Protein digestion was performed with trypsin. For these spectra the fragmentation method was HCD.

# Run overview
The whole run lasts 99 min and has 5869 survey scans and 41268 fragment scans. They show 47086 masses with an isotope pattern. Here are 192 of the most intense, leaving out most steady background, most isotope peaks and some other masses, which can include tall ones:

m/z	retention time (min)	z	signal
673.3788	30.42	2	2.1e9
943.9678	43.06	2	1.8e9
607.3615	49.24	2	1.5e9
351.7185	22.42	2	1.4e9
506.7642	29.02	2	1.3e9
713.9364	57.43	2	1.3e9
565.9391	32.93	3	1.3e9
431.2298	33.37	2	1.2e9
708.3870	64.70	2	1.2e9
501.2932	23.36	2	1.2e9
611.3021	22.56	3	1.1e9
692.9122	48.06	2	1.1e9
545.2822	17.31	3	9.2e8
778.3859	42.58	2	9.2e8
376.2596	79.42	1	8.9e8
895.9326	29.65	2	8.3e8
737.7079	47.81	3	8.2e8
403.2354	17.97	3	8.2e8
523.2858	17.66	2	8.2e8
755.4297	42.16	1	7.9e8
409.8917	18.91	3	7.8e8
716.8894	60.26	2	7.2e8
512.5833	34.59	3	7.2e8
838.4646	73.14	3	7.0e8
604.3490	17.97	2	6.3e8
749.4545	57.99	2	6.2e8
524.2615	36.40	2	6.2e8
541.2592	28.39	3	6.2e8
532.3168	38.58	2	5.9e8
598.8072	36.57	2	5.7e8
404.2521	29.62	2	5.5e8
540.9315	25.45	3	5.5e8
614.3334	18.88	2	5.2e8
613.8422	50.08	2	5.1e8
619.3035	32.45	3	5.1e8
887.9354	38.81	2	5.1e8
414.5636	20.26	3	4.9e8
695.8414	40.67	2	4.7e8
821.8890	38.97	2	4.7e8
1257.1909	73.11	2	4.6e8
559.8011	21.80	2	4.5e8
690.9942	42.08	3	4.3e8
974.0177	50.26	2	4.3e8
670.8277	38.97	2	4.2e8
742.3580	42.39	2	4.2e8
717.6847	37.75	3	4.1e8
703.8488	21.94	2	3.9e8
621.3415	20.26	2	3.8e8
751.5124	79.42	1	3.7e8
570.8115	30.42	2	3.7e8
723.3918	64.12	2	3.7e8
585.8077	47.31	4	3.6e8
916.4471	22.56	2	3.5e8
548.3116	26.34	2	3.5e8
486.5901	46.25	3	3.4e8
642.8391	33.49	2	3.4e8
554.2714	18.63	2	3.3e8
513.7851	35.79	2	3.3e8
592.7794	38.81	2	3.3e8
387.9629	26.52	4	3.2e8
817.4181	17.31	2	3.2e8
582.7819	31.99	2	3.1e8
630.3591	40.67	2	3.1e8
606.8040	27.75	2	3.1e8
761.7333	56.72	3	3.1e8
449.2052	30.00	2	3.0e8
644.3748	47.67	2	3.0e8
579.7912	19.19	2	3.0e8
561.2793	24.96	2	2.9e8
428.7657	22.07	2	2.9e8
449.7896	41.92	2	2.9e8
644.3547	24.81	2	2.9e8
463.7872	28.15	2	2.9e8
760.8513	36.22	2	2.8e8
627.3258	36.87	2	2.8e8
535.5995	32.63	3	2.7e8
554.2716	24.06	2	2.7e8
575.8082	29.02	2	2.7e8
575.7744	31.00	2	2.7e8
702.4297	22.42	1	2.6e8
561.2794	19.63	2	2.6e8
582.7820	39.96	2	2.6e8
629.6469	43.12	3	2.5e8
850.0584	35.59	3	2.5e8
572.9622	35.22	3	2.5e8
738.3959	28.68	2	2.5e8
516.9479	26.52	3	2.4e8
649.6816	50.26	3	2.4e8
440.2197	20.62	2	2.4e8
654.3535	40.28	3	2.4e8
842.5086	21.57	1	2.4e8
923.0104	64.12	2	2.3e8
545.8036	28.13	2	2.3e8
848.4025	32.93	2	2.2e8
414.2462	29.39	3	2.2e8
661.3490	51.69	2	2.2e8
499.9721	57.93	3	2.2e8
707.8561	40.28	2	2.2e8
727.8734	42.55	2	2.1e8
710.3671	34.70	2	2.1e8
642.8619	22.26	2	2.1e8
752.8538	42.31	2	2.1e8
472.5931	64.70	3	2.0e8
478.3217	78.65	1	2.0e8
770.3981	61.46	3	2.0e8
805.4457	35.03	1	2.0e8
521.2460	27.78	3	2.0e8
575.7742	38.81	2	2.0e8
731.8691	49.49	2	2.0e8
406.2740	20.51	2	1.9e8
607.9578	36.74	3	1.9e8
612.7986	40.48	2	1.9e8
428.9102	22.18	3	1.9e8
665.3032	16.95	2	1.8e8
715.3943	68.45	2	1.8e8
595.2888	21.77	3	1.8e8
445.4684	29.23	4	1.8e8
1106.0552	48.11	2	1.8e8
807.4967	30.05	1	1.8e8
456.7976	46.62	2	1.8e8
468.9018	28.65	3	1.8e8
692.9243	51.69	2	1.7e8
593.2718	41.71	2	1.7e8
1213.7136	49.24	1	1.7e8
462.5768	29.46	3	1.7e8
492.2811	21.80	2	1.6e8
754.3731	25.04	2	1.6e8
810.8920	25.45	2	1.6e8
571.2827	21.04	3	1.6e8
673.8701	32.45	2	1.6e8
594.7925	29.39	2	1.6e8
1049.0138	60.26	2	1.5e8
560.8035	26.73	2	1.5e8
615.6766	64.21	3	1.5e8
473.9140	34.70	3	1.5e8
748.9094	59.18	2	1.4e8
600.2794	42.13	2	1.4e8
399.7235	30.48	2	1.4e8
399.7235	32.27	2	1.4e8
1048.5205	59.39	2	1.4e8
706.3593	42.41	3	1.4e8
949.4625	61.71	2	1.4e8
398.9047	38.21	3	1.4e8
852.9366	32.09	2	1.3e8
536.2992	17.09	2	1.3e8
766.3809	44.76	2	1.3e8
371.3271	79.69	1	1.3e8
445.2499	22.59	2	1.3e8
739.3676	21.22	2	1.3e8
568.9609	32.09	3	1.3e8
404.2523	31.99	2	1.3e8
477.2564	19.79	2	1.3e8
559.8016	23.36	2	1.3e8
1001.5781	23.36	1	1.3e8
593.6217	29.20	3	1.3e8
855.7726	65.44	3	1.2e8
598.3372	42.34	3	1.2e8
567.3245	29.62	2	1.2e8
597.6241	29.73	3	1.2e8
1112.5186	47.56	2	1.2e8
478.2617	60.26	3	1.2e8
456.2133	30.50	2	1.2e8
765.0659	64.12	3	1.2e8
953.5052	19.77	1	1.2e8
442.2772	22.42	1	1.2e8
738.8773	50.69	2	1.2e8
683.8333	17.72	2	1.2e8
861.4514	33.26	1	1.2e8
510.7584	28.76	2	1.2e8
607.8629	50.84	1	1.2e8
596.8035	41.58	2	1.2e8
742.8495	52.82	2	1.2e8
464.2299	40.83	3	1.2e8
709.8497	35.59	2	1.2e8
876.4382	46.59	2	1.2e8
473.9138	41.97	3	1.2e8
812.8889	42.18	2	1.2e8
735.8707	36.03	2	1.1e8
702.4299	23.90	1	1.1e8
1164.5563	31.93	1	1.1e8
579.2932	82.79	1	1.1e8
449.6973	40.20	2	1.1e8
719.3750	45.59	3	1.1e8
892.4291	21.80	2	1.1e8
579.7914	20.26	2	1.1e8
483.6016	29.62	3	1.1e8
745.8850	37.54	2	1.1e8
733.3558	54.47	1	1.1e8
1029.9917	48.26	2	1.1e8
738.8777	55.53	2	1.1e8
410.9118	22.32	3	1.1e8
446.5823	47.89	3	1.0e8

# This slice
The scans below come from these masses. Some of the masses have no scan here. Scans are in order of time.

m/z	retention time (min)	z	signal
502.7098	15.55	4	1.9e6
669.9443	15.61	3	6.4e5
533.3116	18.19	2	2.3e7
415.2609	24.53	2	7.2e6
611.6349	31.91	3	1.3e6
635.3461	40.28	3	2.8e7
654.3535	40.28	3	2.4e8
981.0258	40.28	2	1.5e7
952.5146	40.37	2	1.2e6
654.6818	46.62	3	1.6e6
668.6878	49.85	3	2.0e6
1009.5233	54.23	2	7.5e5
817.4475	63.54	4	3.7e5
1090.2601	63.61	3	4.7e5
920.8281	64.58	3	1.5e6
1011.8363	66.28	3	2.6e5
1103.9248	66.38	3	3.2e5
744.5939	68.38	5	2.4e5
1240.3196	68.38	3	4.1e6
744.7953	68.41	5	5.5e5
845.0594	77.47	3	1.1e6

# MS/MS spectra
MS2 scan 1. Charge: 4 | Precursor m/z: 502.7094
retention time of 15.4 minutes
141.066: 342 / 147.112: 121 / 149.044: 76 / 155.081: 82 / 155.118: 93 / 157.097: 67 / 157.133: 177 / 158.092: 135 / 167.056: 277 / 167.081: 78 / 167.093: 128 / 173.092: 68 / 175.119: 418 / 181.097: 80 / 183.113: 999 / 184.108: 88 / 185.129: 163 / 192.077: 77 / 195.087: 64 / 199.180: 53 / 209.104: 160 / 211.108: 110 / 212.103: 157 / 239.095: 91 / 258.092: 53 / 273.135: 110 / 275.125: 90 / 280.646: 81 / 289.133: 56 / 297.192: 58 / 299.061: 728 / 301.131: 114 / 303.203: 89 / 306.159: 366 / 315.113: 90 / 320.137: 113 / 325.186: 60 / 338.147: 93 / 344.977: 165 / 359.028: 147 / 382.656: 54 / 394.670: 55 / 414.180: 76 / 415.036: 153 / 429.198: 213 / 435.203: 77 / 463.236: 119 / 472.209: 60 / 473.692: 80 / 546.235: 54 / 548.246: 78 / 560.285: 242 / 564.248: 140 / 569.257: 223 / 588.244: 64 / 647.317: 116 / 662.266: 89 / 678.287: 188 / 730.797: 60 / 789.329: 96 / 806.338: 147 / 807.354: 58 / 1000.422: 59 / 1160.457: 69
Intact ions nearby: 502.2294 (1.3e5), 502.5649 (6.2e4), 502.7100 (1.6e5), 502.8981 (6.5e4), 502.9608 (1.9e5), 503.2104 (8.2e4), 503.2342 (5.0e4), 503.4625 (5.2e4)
Matches: {"[Gln->pyro-Glu]-QVEAHHYC[Carbamidomethyl]GHQNEEMR": 0.99}
Peak identities: y1 at 175.12 | y2 at 306.16 | y3 at 435.20 | y4 at 564.25 | y5 at 678.29 | y6 at 806.34 | y7 2+ at 472.21 | y8 at 1000.42 | y9 at 1160.46 | y10 2+ at 662.27 | y11 2+ at 730.80 | b2 at 211.11 | b5 at 548.25 | y1-NH3 at 158.09 | y2-NH3 at 289.13 | y4-H2O at 546.24 | y6-NH3 at 789.33 | y6-H2O 2+ at 394.67 | a2 at 183.11 | internal EAH-H2O at 320.14 | internal EAH at 338.15

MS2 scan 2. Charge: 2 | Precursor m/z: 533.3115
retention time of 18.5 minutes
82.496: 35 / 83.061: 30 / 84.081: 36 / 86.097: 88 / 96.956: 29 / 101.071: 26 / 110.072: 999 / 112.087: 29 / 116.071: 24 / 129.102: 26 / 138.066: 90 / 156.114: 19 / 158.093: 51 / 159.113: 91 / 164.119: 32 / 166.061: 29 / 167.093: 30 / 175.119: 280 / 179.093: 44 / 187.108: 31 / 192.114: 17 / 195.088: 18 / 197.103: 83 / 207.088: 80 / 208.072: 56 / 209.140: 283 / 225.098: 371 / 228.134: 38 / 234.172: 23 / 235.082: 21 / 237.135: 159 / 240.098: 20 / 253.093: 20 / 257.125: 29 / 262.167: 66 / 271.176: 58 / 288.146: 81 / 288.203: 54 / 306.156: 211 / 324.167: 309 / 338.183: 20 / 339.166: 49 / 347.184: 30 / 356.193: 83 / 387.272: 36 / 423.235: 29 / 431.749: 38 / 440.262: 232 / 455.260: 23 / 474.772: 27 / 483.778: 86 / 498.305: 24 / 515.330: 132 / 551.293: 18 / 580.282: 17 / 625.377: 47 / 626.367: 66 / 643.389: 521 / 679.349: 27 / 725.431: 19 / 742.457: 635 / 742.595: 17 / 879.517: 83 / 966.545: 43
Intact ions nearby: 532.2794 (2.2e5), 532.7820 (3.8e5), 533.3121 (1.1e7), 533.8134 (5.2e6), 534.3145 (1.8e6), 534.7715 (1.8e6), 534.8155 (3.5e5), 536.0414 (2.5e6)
Matches: {"VSHVQQVLR": 0.99}
Peak identities: y1 at 175.12 | y2 at 288.20 | y3 at 387.27 | y4 at 515.33 | y5 at 643.39 | y6 at 742.46 | y7 at 879.52 | y7 2+ at 440.26 | y8 at 966.55 | y8 2+ at 483.78 | b2 at 187.11 | b3 at 324.17 | b4 at 423.24 | b5 at 551.29 | b6 at 679.35 | y1-NH3 at 158.09 | y2-NH3 at 271.18 | y4-NH3 at 498.31 | y5-NH3 at 626.37 | y6-NH3 at 725.43 | y7-NH3 2+ at 431.75 | y8-H2O 2+ at 474.77 | b3-H2O at 306.16 | a2 at 159.11 | internal SH-CO at 197.10 | internal SH-H2O at 207.09 | internal HV-CO at 209.14 | internal SH at 225.10 | internal VQ at 228.13 | internal HV at 237.14 | internal QQ at 257.13 | internal VQQ at 356.19 | internal VQQV at 455.26 | L/I immonium at 86.10 | Q immonium at 101.07 | H immonium at 110.07 | R-NH3 immonium at 112.09

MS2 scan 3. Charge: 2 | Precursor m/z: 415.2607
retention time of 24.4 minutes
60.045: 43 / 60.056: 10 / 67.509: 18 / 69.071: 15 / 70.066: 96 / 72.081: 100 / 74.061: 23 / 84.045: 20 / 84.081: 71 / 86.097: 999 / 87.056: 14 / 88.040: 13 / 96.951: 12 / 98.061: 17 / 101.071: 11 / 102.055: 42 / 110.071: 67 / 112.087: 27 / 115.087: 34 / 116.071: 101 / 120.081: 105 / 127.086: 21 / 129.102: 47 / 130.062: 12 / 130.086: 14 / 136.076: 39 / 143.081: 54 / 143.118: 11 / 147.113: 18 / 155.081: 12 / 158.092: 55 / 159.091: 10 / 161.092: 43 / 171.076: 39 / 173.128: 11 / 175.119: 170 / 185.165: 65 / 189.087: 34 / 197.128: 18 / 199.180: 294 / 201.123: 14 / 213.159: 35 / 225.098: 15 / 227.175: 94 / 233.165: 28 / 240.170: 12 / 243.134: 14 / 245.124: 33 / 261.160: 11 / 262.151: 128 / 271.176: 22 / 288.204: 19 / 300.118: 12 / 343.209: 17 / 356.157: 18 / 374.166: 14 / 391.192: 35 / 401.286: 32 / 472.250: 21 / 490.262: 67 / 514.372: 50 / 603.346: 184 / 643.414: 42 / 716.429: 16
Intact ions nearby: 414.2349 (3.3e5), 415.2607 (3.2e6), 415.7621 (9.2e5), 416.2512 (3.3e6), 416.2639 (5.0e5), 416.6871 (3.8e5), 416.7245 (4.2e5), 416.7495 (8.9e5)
Matches: {"LILVESR": 0.99}
Peak identities: y1 at 175.12 | y2 at 262.15 | y3 at 391.19 | y4 at 490.26 | y5 at 603.35 | y6 at 716.43 | b2 at 227.18 | y1-NH3 at 158.09 | y2-NH3 at 245.12 | y3-NH3 at 374.17 | y4-H2O at 472.25 | a2 at 199.18 | internal LV-CO at 185.17 | internal LV at 213.16 | S immonium at 60.05 | V immonium at 72.08 | E-H2O immonium at 84.05 | L/I immonium at 86.10 | E immonium at 102.06 | R-NH3 immonium at 112.09

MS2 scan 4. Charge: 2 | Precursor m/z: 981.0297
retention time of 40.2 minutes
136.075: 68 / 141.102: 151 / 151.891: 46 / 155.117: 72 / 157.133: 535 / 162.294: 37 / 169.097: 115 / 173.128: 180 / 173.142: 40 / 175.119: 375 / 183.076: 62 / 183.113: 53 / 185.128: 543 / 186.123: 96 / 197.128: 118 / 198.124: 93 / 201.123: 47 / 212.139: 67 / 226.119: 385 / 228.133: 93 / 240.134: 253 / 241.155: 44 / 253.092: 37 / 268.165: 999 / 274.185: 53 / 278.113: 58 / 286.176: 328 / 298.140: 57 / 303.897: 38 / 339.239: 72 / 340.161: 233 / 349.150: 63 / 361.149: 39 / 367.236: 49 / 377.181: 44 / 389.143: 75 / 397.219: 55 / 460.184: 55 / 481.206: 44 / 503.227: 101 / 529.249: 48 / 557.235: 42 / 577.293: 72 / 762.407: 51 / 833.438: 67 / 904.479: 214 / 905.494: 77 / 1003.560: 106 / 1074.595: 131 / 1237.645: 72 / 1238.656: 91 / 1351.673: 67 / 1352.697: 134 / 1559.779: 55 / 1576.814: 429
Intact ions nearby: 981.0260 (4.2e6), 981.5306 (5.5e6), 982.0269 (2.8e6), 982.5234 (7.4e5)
Matches: {"ALTVPQNYAVAAK[Carbamidomethyl]SLSDR": 0.90}
Peak identities: y1 at 175.12 | y3 at 377.18 | y5 at 577.29 | y6 at 762.41 | y7 at 833.44 | y8 at 904.48 | y9 at 1003.56 | y10 at 1074.60 | y11 at 1237.65 | y12 at 1351.67 | y14 at 1576.81 | b2 at 185.13 | b3 at 286.18 | y14-NH3 at 1559.78 | b3-H2O at 268.17 | b4-H2O at 367.24 | a2 at 157.13 | internal TV-CO at 173.13 | internal TV-H2O at 183.11 | internal VP at 197.13 | internal PQ-CO at 198.12 | internal TV at 201.12 | internal PQ at 226.12 | internal NY at 278.11 | internal PQN at 340.16 | internal NYA at 349.15 | internal PQNY at 503.23 | Y immonium at 136.08 | y11 iso1 at 1238.66

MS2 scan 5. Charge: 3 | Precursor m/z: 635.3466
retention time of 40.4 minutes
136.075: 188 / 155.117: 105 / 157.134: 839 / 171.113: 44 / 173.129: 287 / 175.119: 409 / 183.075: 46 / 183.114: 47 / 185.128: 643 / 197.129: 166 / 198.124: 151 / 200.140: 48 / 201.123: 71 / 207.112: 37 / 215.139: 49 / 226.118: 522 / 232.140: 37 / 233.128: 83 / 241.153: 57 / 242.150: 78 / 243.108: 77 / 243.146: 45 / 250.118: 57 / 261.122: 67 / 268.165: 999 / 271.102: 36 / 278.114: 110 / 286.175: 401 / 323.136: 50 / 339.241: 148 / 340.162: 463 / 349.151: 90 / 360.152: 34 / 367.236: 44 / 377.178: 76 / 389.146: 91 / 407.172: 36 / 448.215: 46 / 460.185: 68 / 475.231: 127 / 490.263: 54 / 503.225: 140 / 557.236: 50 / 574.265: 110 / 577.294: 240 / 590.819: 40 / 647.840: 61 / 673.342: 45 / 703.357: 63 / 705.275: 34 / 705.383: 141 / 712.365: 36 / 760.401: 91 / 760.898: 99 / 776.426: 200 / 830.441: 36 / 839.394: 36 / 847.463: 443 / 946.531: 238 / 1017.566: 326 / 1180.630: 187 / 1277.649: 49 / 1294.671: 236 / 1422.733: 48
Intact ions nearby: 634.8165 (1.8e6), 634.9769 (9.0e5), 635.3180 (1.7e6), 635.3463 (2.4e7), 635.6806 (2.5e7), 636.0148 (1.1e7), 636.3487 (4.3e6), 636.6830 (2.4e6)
Relative to scan 4, the neutral mass is about 57.03 Da lighter. Shared peaks include scan 4's b2, b3, y1, y3 and y5. Moved by the same mass: scan 4's y6 to 705.38, y7 to 776.43, y8 to 847.46, y9 to 946.53, y10 to 1017.57.
Matches: {"ALTVPQNYAVAAKSLSDR": 0.99}
Peak identities: y1 at 175.12 | y3 at 377.18 | y4 at 490.26 | y5 at 577.29 | y6 at 705.38 | y7 at 776.43 | y8 at 847.46 | y9 at 946.53 | y10 at 1017.57 | y11 at 1180.63 | y11 2+ at 590.82 | y12 at 1294.67 | y12 2+ at 647.84 | y13 at 1422.73 | y14 2+ at 760.40 | b2 at 185.13 | b3 at 286.18 | y3-NH3 at 360.15 | y8-NH3 at 830.44 | y12-NH3 at 1277.65 | y13-NH3 2+ at 703.36 | b3-H2O at 268.17 | b4-H2O at 367.24 | a2 at 157.13 | internal AV at 171.11 | internal TV-CO at 173.13 | internal TV-H2O at 183.11 | internal VP at 197.13 | internal PQ-CO at 198.12 | internal AK at 200.14 | internal TV at 201.12 | internal LT at 215.14 | internal PQ at 226.12 | internal AVA at 242.15 | internal QN at 243.11 | internal NY-CO at 250.12 | internal NY at 278.11 | internal PQN at 340.16 | internal NYA at 349.15 | internal PQNY at 503.23 | internal PQNYA at 574.27 | Y immonium at 136.08 | y14 2+ iso1 at 760.90

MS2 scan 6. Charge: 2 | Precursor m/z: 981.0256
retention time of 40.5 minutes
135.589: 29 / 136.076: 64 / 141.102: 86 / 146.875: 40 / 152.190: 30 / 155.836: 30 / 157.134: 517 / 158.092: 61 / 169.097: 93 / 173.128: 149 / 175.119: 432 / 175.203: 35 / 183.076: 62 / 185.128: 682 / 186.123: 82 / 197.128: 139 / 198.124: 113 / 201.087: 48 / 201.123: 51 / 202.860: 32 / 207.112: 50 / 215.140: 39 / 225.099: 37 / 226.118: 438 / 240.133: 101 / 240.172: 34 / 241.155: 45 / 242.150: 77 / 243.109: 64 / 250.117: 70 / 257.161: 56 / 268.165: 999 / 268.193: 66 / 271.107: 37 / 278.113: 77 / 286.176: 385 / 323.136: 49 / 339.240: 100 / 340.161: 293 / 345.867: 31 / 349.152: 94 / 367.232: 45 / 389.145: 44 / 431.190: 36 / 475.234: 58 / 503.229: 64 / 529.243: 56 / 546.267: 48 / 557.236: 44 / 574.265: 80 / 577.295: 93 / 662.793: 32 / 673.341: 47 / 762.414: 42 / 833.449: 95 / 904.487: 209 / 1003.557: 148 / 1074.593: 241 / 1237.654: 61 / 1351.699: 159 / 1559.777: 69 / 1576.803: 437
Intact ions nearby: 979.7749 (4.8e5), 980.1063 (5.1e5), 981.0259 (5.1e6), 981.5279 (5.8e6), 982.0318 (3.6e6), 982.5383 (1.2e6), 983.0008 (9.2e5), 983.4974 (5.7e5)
The same precursor as scan 4 and at about the same time. The peaks in common include that scan's y6, y7, y8, y9, y10, y11, y12 and y14.
Matches: {"ALTVPQNYAVAAK[Carbamidomethyl]SLSDR": 0.75, "something else": 0.25}
Peak identities: y1 at 175.12 | y5 at 577.30 | y6 at 762.41 | y7 at 833.45 | y8 at 904.49 | y9 at 1003.56 | y10 at 1074.59 | y11 at 1237.65 | y12 at 1351.70 | y14 at 1576.80 | b2 at 185.13 | b3 at 286.18 | y1-NH3 at 158.09 | y14-NH3 at 1559.78 | b3-H2O at 268.17 | b4-H2O at 367.23 | a2 at 157.13 | internal TV-CO at 173.13 | internal VP at 197.13 | internal PQ-CO at 198.12 | internal TV at 201.12 | internal LT at 215.14 | internal PQ at 226.12 | internal AVA at 242.15 | internal QN at 243.11 | internal NY-CO at 250.12 | internal AK[Carbamidomethyl] at 257.16 | internal NY at 278.11 | internal PQN at 340.16 | internal NYA at 349.15 | internal PQNY at 503.23 | internal PQNYA at 574.27 | Y immonium at 136.08

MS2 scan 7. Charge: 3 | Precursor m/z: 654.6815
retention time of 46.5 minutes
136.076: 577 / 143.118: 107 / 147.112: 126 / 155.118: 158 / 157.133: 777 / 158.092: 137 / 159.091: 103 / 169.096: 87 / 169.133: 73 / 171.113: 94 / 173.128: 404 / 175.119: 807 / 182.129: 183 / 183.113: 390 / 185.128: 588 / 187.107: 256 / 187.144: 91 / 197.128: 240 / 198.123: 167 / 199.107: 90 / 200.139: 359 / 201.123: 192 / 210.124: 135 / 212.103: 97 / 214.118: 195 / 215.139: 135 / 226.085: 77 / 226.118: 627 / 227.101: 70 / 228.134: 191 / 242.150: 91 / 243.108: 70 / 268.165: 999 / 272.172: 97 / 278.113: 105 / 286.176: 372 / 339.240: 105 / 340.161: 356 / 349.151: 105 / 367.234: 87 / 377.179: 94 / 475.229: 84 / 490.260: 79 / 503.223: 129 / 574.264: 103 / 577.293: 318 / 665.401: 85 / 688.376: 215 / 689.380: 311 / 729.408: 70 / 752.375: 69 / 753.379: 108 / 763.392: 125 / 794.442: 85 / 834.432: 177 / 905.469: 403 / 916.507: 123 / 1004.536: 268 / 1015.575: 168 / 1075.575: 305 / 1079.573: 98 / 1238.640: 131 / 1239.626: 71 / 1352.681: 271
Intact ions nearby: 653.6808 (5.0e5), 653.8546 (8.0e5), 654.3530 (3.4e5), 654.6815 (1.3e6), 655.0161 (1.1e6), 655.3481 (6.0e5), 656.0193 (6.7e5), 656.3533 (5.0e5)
Against scan 4, this peptide measures about 0.98 Da heavier. Shared peaks include scan 4's b2, b3, y1, y3 and y5. Shifted by that mass: scan 4's y6 to 763.39, y7 to 834.43, y8 to 905.47, y9 to 1004.54, y10 to 1075.58.
Matches: {"ALTVPQNYAVAAK[Carboxymethyl]SLSDR": 0.75, "something else": 0.25}
Peak identities: y1 at 175.12 | y3 at 377.18 | y4 at 490.26 | y5 at 577.29 | y6 at 763.39 | y7 at 834.43 | y8 at 905.47 | y9 at 1004.54 | y10 at 1075.58 | y11 at 1238.64 | y12 at 1352.68 | b2 at 185.13 | b3 at 286.18 | y1-NH3 at 158.09 | b3-H2O at 268.17 | b4-H2O at 367.23 | a2 at 157.13 | internal AV-CO at 143.12 | internal VP-CO at 169.13 | internal AV at 171.11 | internal TV-CO at 173.13 | internal TV-H2O at 183.11 | internal LT-CO at 187.14 | internal VP at 197.13 | internal PQ-CO at 198.12 | internal TV at 201.12 | internal LT at 215.14 | internal PQ at 226.12 | internal AVA at 242.15 | internal QN at 243.11 | internal NY at 278.11 | internal PQN at 340.16 | internal NYA at 349.15 | internal PQNY at 503.22 | internal PQNYA at 574.26 | Y immonium at 136.08

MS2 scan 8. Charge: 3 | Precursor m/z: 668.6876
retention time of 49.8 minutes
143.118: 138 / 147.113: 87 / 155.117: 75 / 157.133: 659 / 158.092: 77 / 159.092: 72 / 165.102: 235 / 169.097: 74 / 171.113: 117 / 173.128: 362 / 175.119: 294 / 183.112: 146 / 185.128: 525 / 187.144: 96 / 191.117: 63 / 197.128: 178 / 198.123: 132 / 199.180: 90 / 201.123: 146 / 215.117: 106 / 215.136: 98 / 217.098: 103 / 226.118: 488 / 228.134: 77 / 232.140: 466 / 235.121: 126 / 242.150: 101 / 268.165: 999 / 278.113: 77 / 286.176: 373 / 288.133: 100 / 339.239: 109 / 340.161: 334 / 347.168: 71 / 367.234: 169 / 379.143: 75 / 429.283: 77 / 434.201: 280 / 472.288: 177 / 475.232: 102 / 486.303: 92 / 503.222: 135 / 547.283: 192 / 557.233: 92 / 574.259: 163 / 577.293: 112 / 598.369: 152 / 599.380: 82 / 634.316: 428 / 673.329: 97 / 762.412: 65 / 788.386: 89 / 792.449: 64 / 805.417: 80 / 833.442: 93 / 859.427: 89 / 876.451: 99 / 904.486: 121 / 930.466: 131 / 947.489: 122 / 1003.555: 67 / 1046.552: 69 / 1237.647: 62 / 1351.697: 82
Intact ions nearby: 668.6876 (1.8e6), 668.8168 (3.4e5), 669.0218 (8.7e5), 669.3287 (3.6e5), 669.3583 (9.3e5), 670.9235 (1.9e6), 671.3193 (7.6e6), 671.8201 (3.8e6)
Matches: {"ALTVPQNYAVAAK[Succinyl]SLSDR": 0.40, "something else": 0.60}
Peak identities: y1 at 175.12 | y5 at 577.29 | y6 at 805.42 | y7 at 876.45 | y8 at 947.49 | y9 at 1046.55 | b2 at 185.13 | b3 at 286.18 | y1-NH3 at 158.09 | y6-NH3 at 788.39 | y7-NH3 at 859.43 | y8-NH3 at 930.47 | b3-H2O at 268.17 | b4-H2O at 367.23 | a2 at 157.13 | internal AVA at 242.15 | internal PQN at 340.16 | internal PQNY at 503.22 | internal PQNYA at 574.26 | internal PQNYAV at 673.33

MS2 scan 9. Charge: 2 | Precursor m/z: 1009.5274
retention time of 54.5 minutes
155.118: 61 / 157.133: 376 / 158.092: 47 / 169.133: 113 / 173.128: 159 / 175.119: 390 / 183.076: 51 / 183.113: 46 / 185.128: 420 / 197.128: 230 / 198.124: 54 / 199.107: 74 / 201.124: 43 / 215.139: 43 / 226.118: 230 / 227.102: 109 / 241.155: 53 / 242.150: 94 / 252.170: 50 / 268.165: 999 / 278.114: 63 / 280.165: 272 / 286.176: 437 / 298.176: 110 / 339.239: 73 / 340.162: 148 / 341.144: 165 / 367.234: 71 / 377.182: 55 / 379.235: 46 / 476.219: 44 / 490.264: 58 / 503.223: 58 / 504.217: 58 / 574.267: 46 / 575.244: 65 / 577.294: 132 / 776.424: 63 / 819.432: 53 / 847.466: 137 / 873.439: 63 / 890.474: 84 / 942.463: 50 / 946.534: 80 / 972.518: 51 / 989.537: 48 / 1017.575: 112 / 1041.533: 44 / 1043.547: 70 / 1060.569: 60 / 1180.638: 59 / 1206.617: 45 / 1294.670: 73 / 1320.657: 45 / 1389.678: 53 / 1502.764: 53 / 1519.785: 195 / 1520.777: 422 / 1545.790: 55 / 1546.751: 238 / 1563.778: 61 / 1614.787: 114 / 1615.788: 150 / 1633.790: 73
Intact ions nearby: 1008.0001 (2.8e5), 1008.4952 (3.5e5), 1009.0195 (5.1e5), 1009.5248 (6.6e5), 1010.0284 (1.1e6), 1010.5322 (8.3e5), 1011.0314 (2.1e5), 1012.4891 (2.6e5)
Matches: no reliable match

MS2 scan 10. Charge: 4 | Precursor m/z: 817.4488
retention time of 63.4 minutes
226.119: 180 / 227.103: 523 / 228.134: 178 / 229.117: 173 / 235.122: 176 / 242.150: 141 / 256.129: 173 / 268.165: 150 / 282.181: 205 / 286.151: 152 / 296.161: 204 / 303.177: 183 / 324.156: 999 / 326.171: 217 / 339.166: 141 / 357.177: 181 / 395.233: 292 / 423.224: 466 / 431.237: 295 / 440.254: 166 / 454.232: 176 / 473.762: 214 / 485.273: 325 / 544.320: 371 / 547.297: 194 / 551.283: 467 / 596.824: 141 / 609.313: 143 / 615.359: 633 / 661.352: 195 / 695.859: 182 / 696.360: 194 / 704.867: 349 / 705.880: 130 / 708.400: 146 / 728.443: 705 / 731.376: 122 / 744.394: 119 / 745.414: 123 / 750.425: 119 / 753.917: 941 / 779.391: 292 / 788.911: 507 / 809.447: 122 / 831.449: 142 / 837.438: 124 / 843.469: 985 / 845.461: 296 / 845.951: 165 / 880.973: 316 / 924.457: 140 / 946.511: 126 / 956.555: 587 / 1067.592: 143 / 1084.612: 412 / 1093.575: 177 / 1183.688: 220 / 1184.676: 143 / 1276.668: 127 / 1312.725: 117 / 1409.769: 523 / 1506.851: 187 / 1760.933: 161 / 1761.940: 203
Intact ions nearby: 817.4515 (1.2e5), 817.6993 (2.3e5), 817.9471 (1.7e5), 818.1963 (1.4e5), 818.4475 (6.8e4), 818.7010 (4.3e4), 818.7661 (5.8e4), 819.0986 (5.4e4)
Matches: {"KLAGDPNLHFVESPALAPPEVQIDIALQQR": 0.45, "KLAGDPNLHFVESPALAPPEVQIDLALQQR": 0.45}
Leucine and isoleucine cannot be told apart here.
Peak identities (top candidate): y2 at 303.18 | y3 at 431.24 | y4 at 544.32 | y5 at 615.36 | y6 at 728.44 | y7 at 843.47 | y8 at 956.56 | y9 at 1084.61 | y10 at 1183.69 | y11 at 1312.73 | y12 at 1409.77 | y13 at 1506.85 | y13 2+ at 753.92 | b5 at 485.27 | b7 at 696.36 | b8 at 809.45 | b9 at 946.51 | b9 2+ at 473.76 | b10 at 1093.58 | b10 2+ at 547.30 | b11 2+ at 596.82 | b12 2+ at 661.35 | b13 2+ at 704.87 | b15 2+ at 788.91 | b16 2+ at 845.46 | b17 at 1760.93 | b17 2+ at 880.97 | y2-NH3 at 286.15 | y9-NH3 at 1067.59 | y13-NH3 2+ at 745.41 | b13-H2O 2+ at 695.86 | b14-H2O 2+ at 744.39 | internal PE at 227.10 | internal NL at 228.13 | internal VE at 229.12 | internal QI at 242.15 | internal SPA at 256.13 | internal PAL at 282.18 | internal PPE at 324.16 | internal PEV at 326.17 | internal EVQ-H2O at 339.17 | internal EVQ at 357.18 | internal PPEV at 423.22 | internal PEVQ at 454.23 | internal PPEVQ at 551.28 | internal PNLHF at 609.31 | b17 iso1 at 1761.94

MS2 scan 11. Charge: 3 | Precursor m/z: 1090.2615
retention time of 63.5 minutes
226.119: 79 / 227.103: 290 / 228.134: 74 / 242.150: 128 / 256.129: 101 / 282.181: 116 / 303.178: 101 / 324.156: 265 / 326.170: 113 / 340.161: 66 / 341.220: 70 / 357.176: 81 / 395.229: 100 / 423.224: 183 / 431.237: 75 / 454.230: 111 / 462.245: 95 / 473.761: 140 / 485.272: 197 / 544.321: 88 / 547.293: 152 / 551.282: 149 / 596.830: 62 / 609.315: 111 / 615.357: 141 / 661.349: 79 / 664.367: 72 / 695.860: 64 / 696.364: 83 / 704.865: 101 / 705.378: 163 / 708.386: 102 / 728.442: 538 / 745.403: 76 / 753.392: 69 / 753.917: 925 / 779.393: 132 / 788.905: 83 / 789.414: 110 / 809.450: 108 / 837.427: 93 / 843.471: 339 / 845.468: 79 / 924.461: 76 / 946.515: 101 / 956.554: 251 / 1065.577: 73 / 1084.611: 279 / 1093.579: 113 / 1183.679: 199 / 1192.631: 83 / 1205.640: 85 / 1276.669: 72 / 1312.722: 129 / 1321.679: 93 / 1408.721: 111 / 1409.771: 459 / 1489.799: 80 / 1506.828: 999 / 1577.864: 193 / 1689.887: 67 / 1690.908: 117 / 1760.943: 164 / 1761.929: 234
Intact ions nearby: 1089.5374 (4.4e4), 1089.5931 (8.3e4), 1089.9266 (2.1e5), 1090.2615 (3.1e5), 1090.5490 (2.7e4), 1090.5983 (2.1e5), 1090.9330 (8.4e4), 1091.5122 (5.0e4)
Matches: {"KLAGDPNLHFVESPALAPPEVQIDIALQQR picked at isotope +2": 0.50, "KLAGDPNLHFVESPALAPPEVQIDLALQQR picked at isotope +2": 0.50}
Leucine and isoleucine cannot be told apart here.
Peak identities (top candidate): y2 at 303.18 | y3 at 431.24 | y4 at 544.32 | y5 at 615.36 | y6 at 728.44 | y7 at 843.47 | y8 at 956.55 | y9 at 1084.61 | y10 at 1183.68 | y11 at 1312.72 | y12 at 1409.77 | y13 at 1506.83 | y13 2+ at 753.92 | y14 at 1577.86 | b5 at 485.27 | b7 at 696.36 | b8 at 809.45 | b9 at 946.52 | b9 2+ at 473.76 | b10 at 1093.58 | b10 2+ at 547.29 | b11 2+ at 596.83 | b12 at 1321.68 | b12 2+ at 661.35 | b13 at 1408.72 | b13 2+ at 704.87 | b14 2+ at 753.39 | b15 2+ at 788.91 | b16 at 1689.89 | b17 at 1760.94 | y13-NH3 at 1489.80 | y13-NH3 2+ at 745.40 | b13-H2O 2+ at 695.86 | a10 at 1065.58 | internal PE at 227.10 | internal NL at 228.13 | internal QI at 242.15 | internal SPA at 256.13 | internal PAL at 282.18 | internal PPE at 324.16 | internal PEV at 326.17 | internal VQI at 341.22 | internal EVQ at 357.18 | internal PPEV at 423.22 | internal PEVQ at 454.23 | internal PNLH at 462.25 | internal PPEVQ at 551.28 | internal PNLHF at 609.32 | internal PPEVQI at 664.37 | internal PNLHFV at 708.39 | b15 2+ iso1 at 789.41

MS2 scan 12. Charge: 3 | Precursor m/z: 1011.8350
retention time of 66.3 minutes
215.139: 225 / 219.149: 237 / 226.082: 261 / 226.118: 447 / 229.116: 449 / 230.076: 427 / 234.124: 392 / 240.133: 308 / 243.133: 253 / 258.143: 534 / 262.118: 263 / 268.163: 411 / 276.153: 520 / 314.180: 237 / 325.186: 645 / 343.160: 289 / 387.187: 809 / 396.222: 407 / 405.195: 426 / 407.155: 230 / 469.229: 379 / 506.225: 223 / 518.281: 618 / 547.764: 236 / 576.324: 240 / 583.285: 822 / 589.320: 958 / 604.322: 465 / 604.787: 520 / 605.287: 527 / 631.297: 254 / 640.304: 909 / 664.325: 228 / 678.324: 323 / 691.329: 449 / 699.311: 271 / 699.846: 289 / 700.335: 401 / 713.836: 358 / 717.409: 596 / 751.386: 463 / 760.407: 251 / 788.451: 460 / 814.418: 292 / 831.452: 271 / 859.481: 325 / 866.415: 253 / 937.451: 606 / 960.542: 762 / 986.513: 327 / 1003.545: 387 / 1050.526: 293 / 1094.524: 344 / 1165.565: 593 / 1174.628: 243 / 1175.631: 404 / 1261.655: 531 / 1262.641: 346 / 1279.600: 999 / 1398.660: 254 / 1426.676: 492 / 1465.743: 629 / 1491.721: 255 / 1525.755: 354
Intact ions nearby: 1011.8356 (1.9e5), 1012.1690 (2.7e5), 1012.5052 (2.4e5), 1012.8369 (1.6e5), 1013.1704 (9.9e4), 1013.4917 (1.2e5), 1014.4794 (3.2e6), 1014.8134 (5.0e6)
Matches: none found

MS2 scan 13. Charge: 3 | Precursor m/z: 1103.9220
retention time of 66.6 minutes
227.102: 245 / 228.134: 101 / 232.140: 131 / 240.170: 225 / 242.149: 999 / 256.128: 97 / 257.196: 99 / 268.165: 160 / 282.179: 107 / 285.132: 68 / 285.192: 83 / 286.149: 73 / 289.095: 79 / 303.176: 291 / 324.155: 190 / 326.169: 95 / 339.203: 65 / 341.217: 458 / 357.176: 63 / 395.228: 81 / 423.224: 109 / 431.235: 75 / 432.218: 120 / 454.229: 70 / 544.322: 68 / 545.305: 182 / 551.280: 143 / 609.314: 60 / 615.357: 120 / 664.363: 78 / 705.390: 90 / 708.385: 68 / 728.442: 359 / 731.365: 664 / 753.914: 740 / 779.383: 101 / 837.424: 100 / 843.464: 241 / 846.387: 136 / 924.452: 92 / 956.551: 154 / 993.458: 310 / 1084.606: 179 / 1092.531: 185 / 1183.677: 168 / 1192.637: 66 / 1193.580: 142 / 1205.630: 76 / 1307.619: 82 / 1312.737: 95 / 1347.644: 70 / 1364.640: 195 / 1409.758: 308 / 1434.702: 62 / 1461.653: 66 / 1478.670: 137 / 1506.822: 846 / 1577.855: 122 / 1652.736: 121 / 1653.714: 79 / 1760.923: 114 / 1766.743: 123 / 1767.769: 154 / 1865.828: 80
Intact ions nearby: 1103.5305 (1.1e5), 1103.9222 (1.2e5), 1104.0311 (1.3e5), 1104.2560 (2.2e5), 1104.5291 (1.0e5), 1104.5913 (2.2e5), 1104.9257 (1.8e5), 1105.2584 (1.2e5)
Matches: {"K[Carbamyl]LAGDPNLHFVESPALAPPEVQIDIALQQR": 0.30, "[Carbamyl]-KLAGDPNLHFVESPALAPPEVQIDIALQQR": 0.05, "[Carbamyl]-KLAGDPNLHFVESPALAPPEVQIDLALQQR": 0.05, "something else": 0.60}
Peak identities (top candidate): y2 at 303.18 | y3 at 431.24 | y4 at 544.32 | y5 at 615.36 | y6 at 728.44 | y7 at 843.46 | y8 at 956.55 | y9 at 1084.61 | y10 at 1183.68 | y12 at 1409.76 | y12 2+ at 705.39 | y13 at 1506.82 | y13 2+ at 753.91 | y14 at 1577.86 | b2 at 285.19 | y2-NH3 at 286.15 | b2-NH3 at 268.17 | b3-NH3 at 339.20 | b5-NH3 2+ at 256.13 | b13-NH3 at 1434.70 | a2 at 257.20 | internal PE at 227.10 | internal NL at 228.13 | internal QI at 242.15 | internal PAL at 282.18 | internal HF at 285.13 | internal PPE at 324.16 | internal PEV at 326.17 | internal VQI at 341.22 | internal EVQ at 357.18 | internal PPEV at 423.22 | internal PEVQ at 454.23 | internal PPEVQ at 551.28 | internal PNLHF at 609.31 | internal PPEVQI at 664.36 | internal PNLHFV at 708.39

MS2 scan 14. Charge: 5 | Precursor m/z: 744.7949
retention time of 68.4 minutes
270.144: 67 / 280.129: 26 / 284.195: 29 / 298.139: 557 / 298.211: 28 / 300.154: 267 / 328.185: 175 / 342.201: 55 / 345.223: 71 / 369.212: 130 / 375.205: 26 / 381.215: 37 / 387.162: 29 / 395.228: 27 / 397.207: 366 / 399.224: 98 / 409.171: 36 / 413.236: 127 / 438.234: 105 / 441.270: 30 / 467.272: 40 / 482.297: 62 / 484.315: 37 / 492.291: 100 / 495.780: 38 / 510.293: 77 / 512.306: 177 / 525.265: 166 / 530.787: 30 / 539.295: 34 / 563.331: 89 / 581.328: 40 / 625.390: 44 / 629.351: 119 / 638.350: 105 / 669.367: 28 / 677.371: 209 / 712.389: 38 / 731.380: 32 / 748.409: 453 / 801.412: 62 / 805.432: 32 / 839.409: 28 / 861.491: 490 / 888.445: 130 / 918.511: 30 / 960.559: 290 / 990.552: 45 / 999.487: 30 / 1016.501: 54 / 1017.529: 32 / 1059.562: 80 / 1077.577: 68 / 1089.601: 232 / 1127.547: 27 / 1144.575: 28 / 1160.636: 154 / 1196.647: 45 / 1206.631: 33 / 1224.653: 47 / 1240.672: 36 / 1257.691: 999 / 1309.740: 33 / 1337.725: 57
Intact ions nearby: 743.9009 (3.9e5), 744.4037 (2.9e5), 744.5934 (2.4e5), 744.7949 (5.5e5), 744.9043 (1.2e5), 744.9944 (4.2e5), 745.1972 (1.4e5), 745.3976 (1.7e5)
Matches: {"VLDLAIPVNRPGQLQSFLLSGN[Deamidated]QNQQSYLSGFSK": 0.20, "VLDLAIPVN[Deamidated]RPGQLQSFLLSGNQNQQSYLSGFSK": 0.20, "VLDLAIPVNRPGQLQSFLLSGNQN[Deamidated]QQSYLSGFSK": 0.20, "VLDLAIPVNRPGQLQSFLLSGNQNQQSYLSGFSK picked at isotope +1": 0.10, "something else": 0.30}
Deamidation and a 13C precursor both add about 1 Da.
Peak identities (top candidate): y3 at 381.22 | y4 at 438.23 | y5 at 525.27 | y6 at 638.35 | y7 at 801.41 | y8 at 888.45 | y9 at 1016.50 | b3 at 328.19 | b4 at 441.27 | b5 at 512.31 | b6 at 625.39 | a5 at 484.32

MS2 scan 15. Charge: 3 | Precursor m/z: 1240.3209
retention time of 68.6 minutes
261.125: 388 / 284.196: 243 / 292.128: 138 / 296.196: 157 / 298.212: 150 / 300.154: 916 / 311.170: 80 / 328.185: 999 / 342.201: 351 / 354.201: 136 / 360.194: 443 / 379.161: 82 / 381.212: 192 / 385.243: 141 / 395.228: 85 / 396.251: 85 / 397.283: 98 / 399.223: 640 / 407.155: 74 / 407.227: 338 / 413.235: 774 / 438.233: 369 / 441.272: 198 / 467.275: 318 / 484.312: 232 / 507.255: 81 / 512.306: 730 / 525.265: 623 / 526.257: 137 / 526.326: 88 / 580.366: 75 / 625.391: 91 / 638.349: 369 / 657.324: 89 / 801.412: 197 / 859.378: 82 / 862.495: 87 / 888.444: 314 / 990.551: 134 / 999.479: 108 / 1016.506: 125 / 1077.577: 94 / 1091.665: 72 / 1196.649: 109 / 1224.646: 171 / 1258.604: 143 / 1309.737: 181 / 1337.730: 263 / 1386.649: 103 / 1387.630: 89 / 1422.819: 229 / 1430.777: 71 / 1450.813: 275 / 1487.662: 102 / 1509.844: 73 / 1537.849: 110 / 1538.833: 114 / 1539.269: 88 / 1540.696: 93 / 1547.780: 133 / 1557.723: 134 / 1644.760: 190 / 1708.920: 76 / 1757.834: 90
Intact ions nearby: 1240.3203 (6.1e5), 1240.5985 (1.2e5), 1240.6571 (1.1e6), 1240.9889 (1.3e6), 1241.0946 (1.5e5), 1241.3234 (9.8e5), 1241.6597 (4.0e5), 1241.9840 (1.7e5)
Matches: {"VLDLAIPVNRPGQLQSFLLSGNQNQQSYLSGFSK": 0.99}
Peak identities: y3 at 381.21 | y4 at 438.23 | y5 at 525.27 | y6 at 638.35 | y7 at 801.41 | y8 at 888.44 | y9 at 1016.51 | y11 at 1258.60 | y14 at 1557.72 | y15 at 1644.76 | y16 at 1757.83 | y28 2+ at 1547.78 | b3 at 328.19 | b4 at 441.27 | b5 at 512.31 | b6 at 625.39 | y5-H2O at 507.26 | y9-NH3 at 999.48 | y14-NH3 at 1540.70 | y28-NH3 2+ at 1539.27 | a5 at 484.31 | internal SGF at 292.13 | internal LAI at 298.21 | internal DLA at 300.15 | internal PVN at 311.17 | internal LDL at 342.20 | internal QSY at 379.16 | internal LDLA at 413.24

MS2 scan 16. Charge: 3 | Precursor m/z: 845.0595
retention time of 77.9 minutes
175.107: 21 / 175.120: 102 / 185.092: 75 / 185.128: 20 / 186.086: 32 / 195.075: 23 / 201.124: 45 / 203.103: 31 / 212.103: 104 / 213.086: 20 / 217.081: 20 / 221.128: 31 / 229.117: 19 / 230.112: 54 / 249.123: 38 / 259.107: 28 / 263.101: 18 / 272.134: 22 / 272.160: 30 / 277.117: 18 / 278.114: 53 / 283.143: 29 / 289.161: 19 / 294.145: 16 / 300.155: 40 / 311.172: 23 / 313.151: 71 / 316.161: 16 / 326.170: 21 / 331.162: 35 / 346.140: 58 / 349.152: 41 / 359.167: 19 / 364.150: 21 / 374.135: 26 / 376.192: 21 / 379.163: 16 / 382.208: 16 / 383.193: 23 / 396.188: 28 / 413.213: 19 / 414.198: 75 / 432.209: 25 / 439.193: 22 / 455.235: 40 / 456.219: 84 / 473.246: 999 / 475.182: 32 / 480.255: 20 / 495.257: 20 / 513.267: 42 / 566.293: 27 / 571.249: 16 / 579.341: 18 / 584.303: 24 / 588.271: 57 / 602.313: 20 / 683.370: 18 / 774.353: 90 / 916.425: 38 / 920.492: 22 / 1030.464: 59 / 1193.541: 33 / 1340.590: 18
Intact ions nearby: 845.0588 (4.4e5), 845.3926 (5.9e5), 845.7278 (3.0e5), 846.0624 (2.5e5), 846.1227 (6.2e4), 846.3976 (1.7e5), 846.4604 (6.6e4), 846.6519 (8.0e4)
Matches: {"TTQTVAVEFDTFYNAAWDPSNR": 0.99}
Peak identities: y1 at 175.12 | y2 at 289.16 | y3 at 376.19 | y4 at 473.25 | y5 at 588.27 | y6 at 774.35 | y8 at 916.43 | y9 at 1030.46 | y10 at 1193.54 | y11 at 1340.59 | b2 at 203.10 | b3 at 331.16 | b4 at 432.21 | b6 at 602.31 | y2-NH3 at 272.13 | y3-NH3 at 359.17 | y4-H2O at 455.24 | y4-NH3 at 456.22 | y5-NH3 at 571.25 | y6-NH3 2+ at 379.16 | b2-H2O at 185.09 | b3-H2O at 313.15 | b4-H2O at 414.20 | b5-H2O at 513.27 | b6-H2O at 584.30 | b7-H2O at 683.37 | a2 at 175.11 | internal NA at 186.09 | internal TV at 201.12 | internal TQ-H2O at 212.10 | internal DP at 213.09 | internal DT at 217.08 | internal TF-CO at 221.13 | internal VE at 229.12 | internal TQ at 230.11 | internal TF at 249.12 | internal EF-H2O at 259.11 | internal FD at 263.10 | internal TVA at 272.16 | internal EF at 277.12 | internal YN at 278.11 | internal AVE at 300.16 | internal FDT-H2O at 346.14 | internal YNA at 349.15 | internal FDT at 364.15

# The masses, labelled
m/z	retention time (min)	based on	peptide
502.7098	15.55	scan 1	[Gln->pyro-Glu]-QVEAHHYC[Carbamidomethyl]GHQNEEMR
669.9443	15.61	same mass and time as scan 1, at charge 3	[Gln->pyro-Glu]-QVEAHHYC[Carbamidomethyl]GHQNEEMR
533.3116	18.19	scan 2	VSHVQQVLR
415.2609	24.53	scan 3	LILVESR
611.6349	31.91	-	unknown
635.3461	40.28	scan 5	ALTVPQNYAVAAKSLSDR
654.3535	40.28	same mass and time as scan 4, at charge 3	ALTVPQNYAVAAK[Carbamidomethyl]SLSDR
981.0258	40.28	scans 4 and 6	ALTVPQNYAVAAK[Carbamidomethyl]SLSDR
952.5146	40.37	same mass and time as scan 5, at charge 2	ALTVPQNYAVAAKSLSDR
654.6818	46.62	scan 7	ALTVPQNYAVAAK[Carboxymethyl]SLSDR (uncertain)
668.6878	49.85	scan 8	ALTVPQNYAVAAK[Succinyl]SLSDR (only a guess)
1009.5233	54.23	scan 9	unknown
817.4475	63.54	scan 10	KLAGDPNLHFVESPALAPPEVQIDIALQQR (I or L uncertain)
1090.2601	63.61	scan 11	KLAGDPNLHFVESPALAPPEVQIDIALQQR picked at isotope +2 (I or L uncertain)
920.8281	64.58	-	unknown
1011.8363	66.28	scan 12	unknown
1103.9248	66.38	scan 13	K[Carbamyl]LAGDPNLHFVESPALAPPEVQIDIALQQR (only a guess)
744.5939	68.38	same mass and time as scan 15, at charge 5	VLDLAIPVNRPGQLQSFLLSGNQNQQSYLSGFSK
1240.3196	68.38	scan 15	VLDLAIPVNRPGQLQSFLLSGNQNQQSYLSGFSK
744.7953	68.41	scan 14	VLDLAIPVNRPGQLQSFLLSGN[Deamidated]QNQQSYLSGFSK (only a guess)
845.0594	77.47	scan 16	TTQTVAVEFDTFYNAAWDPSNR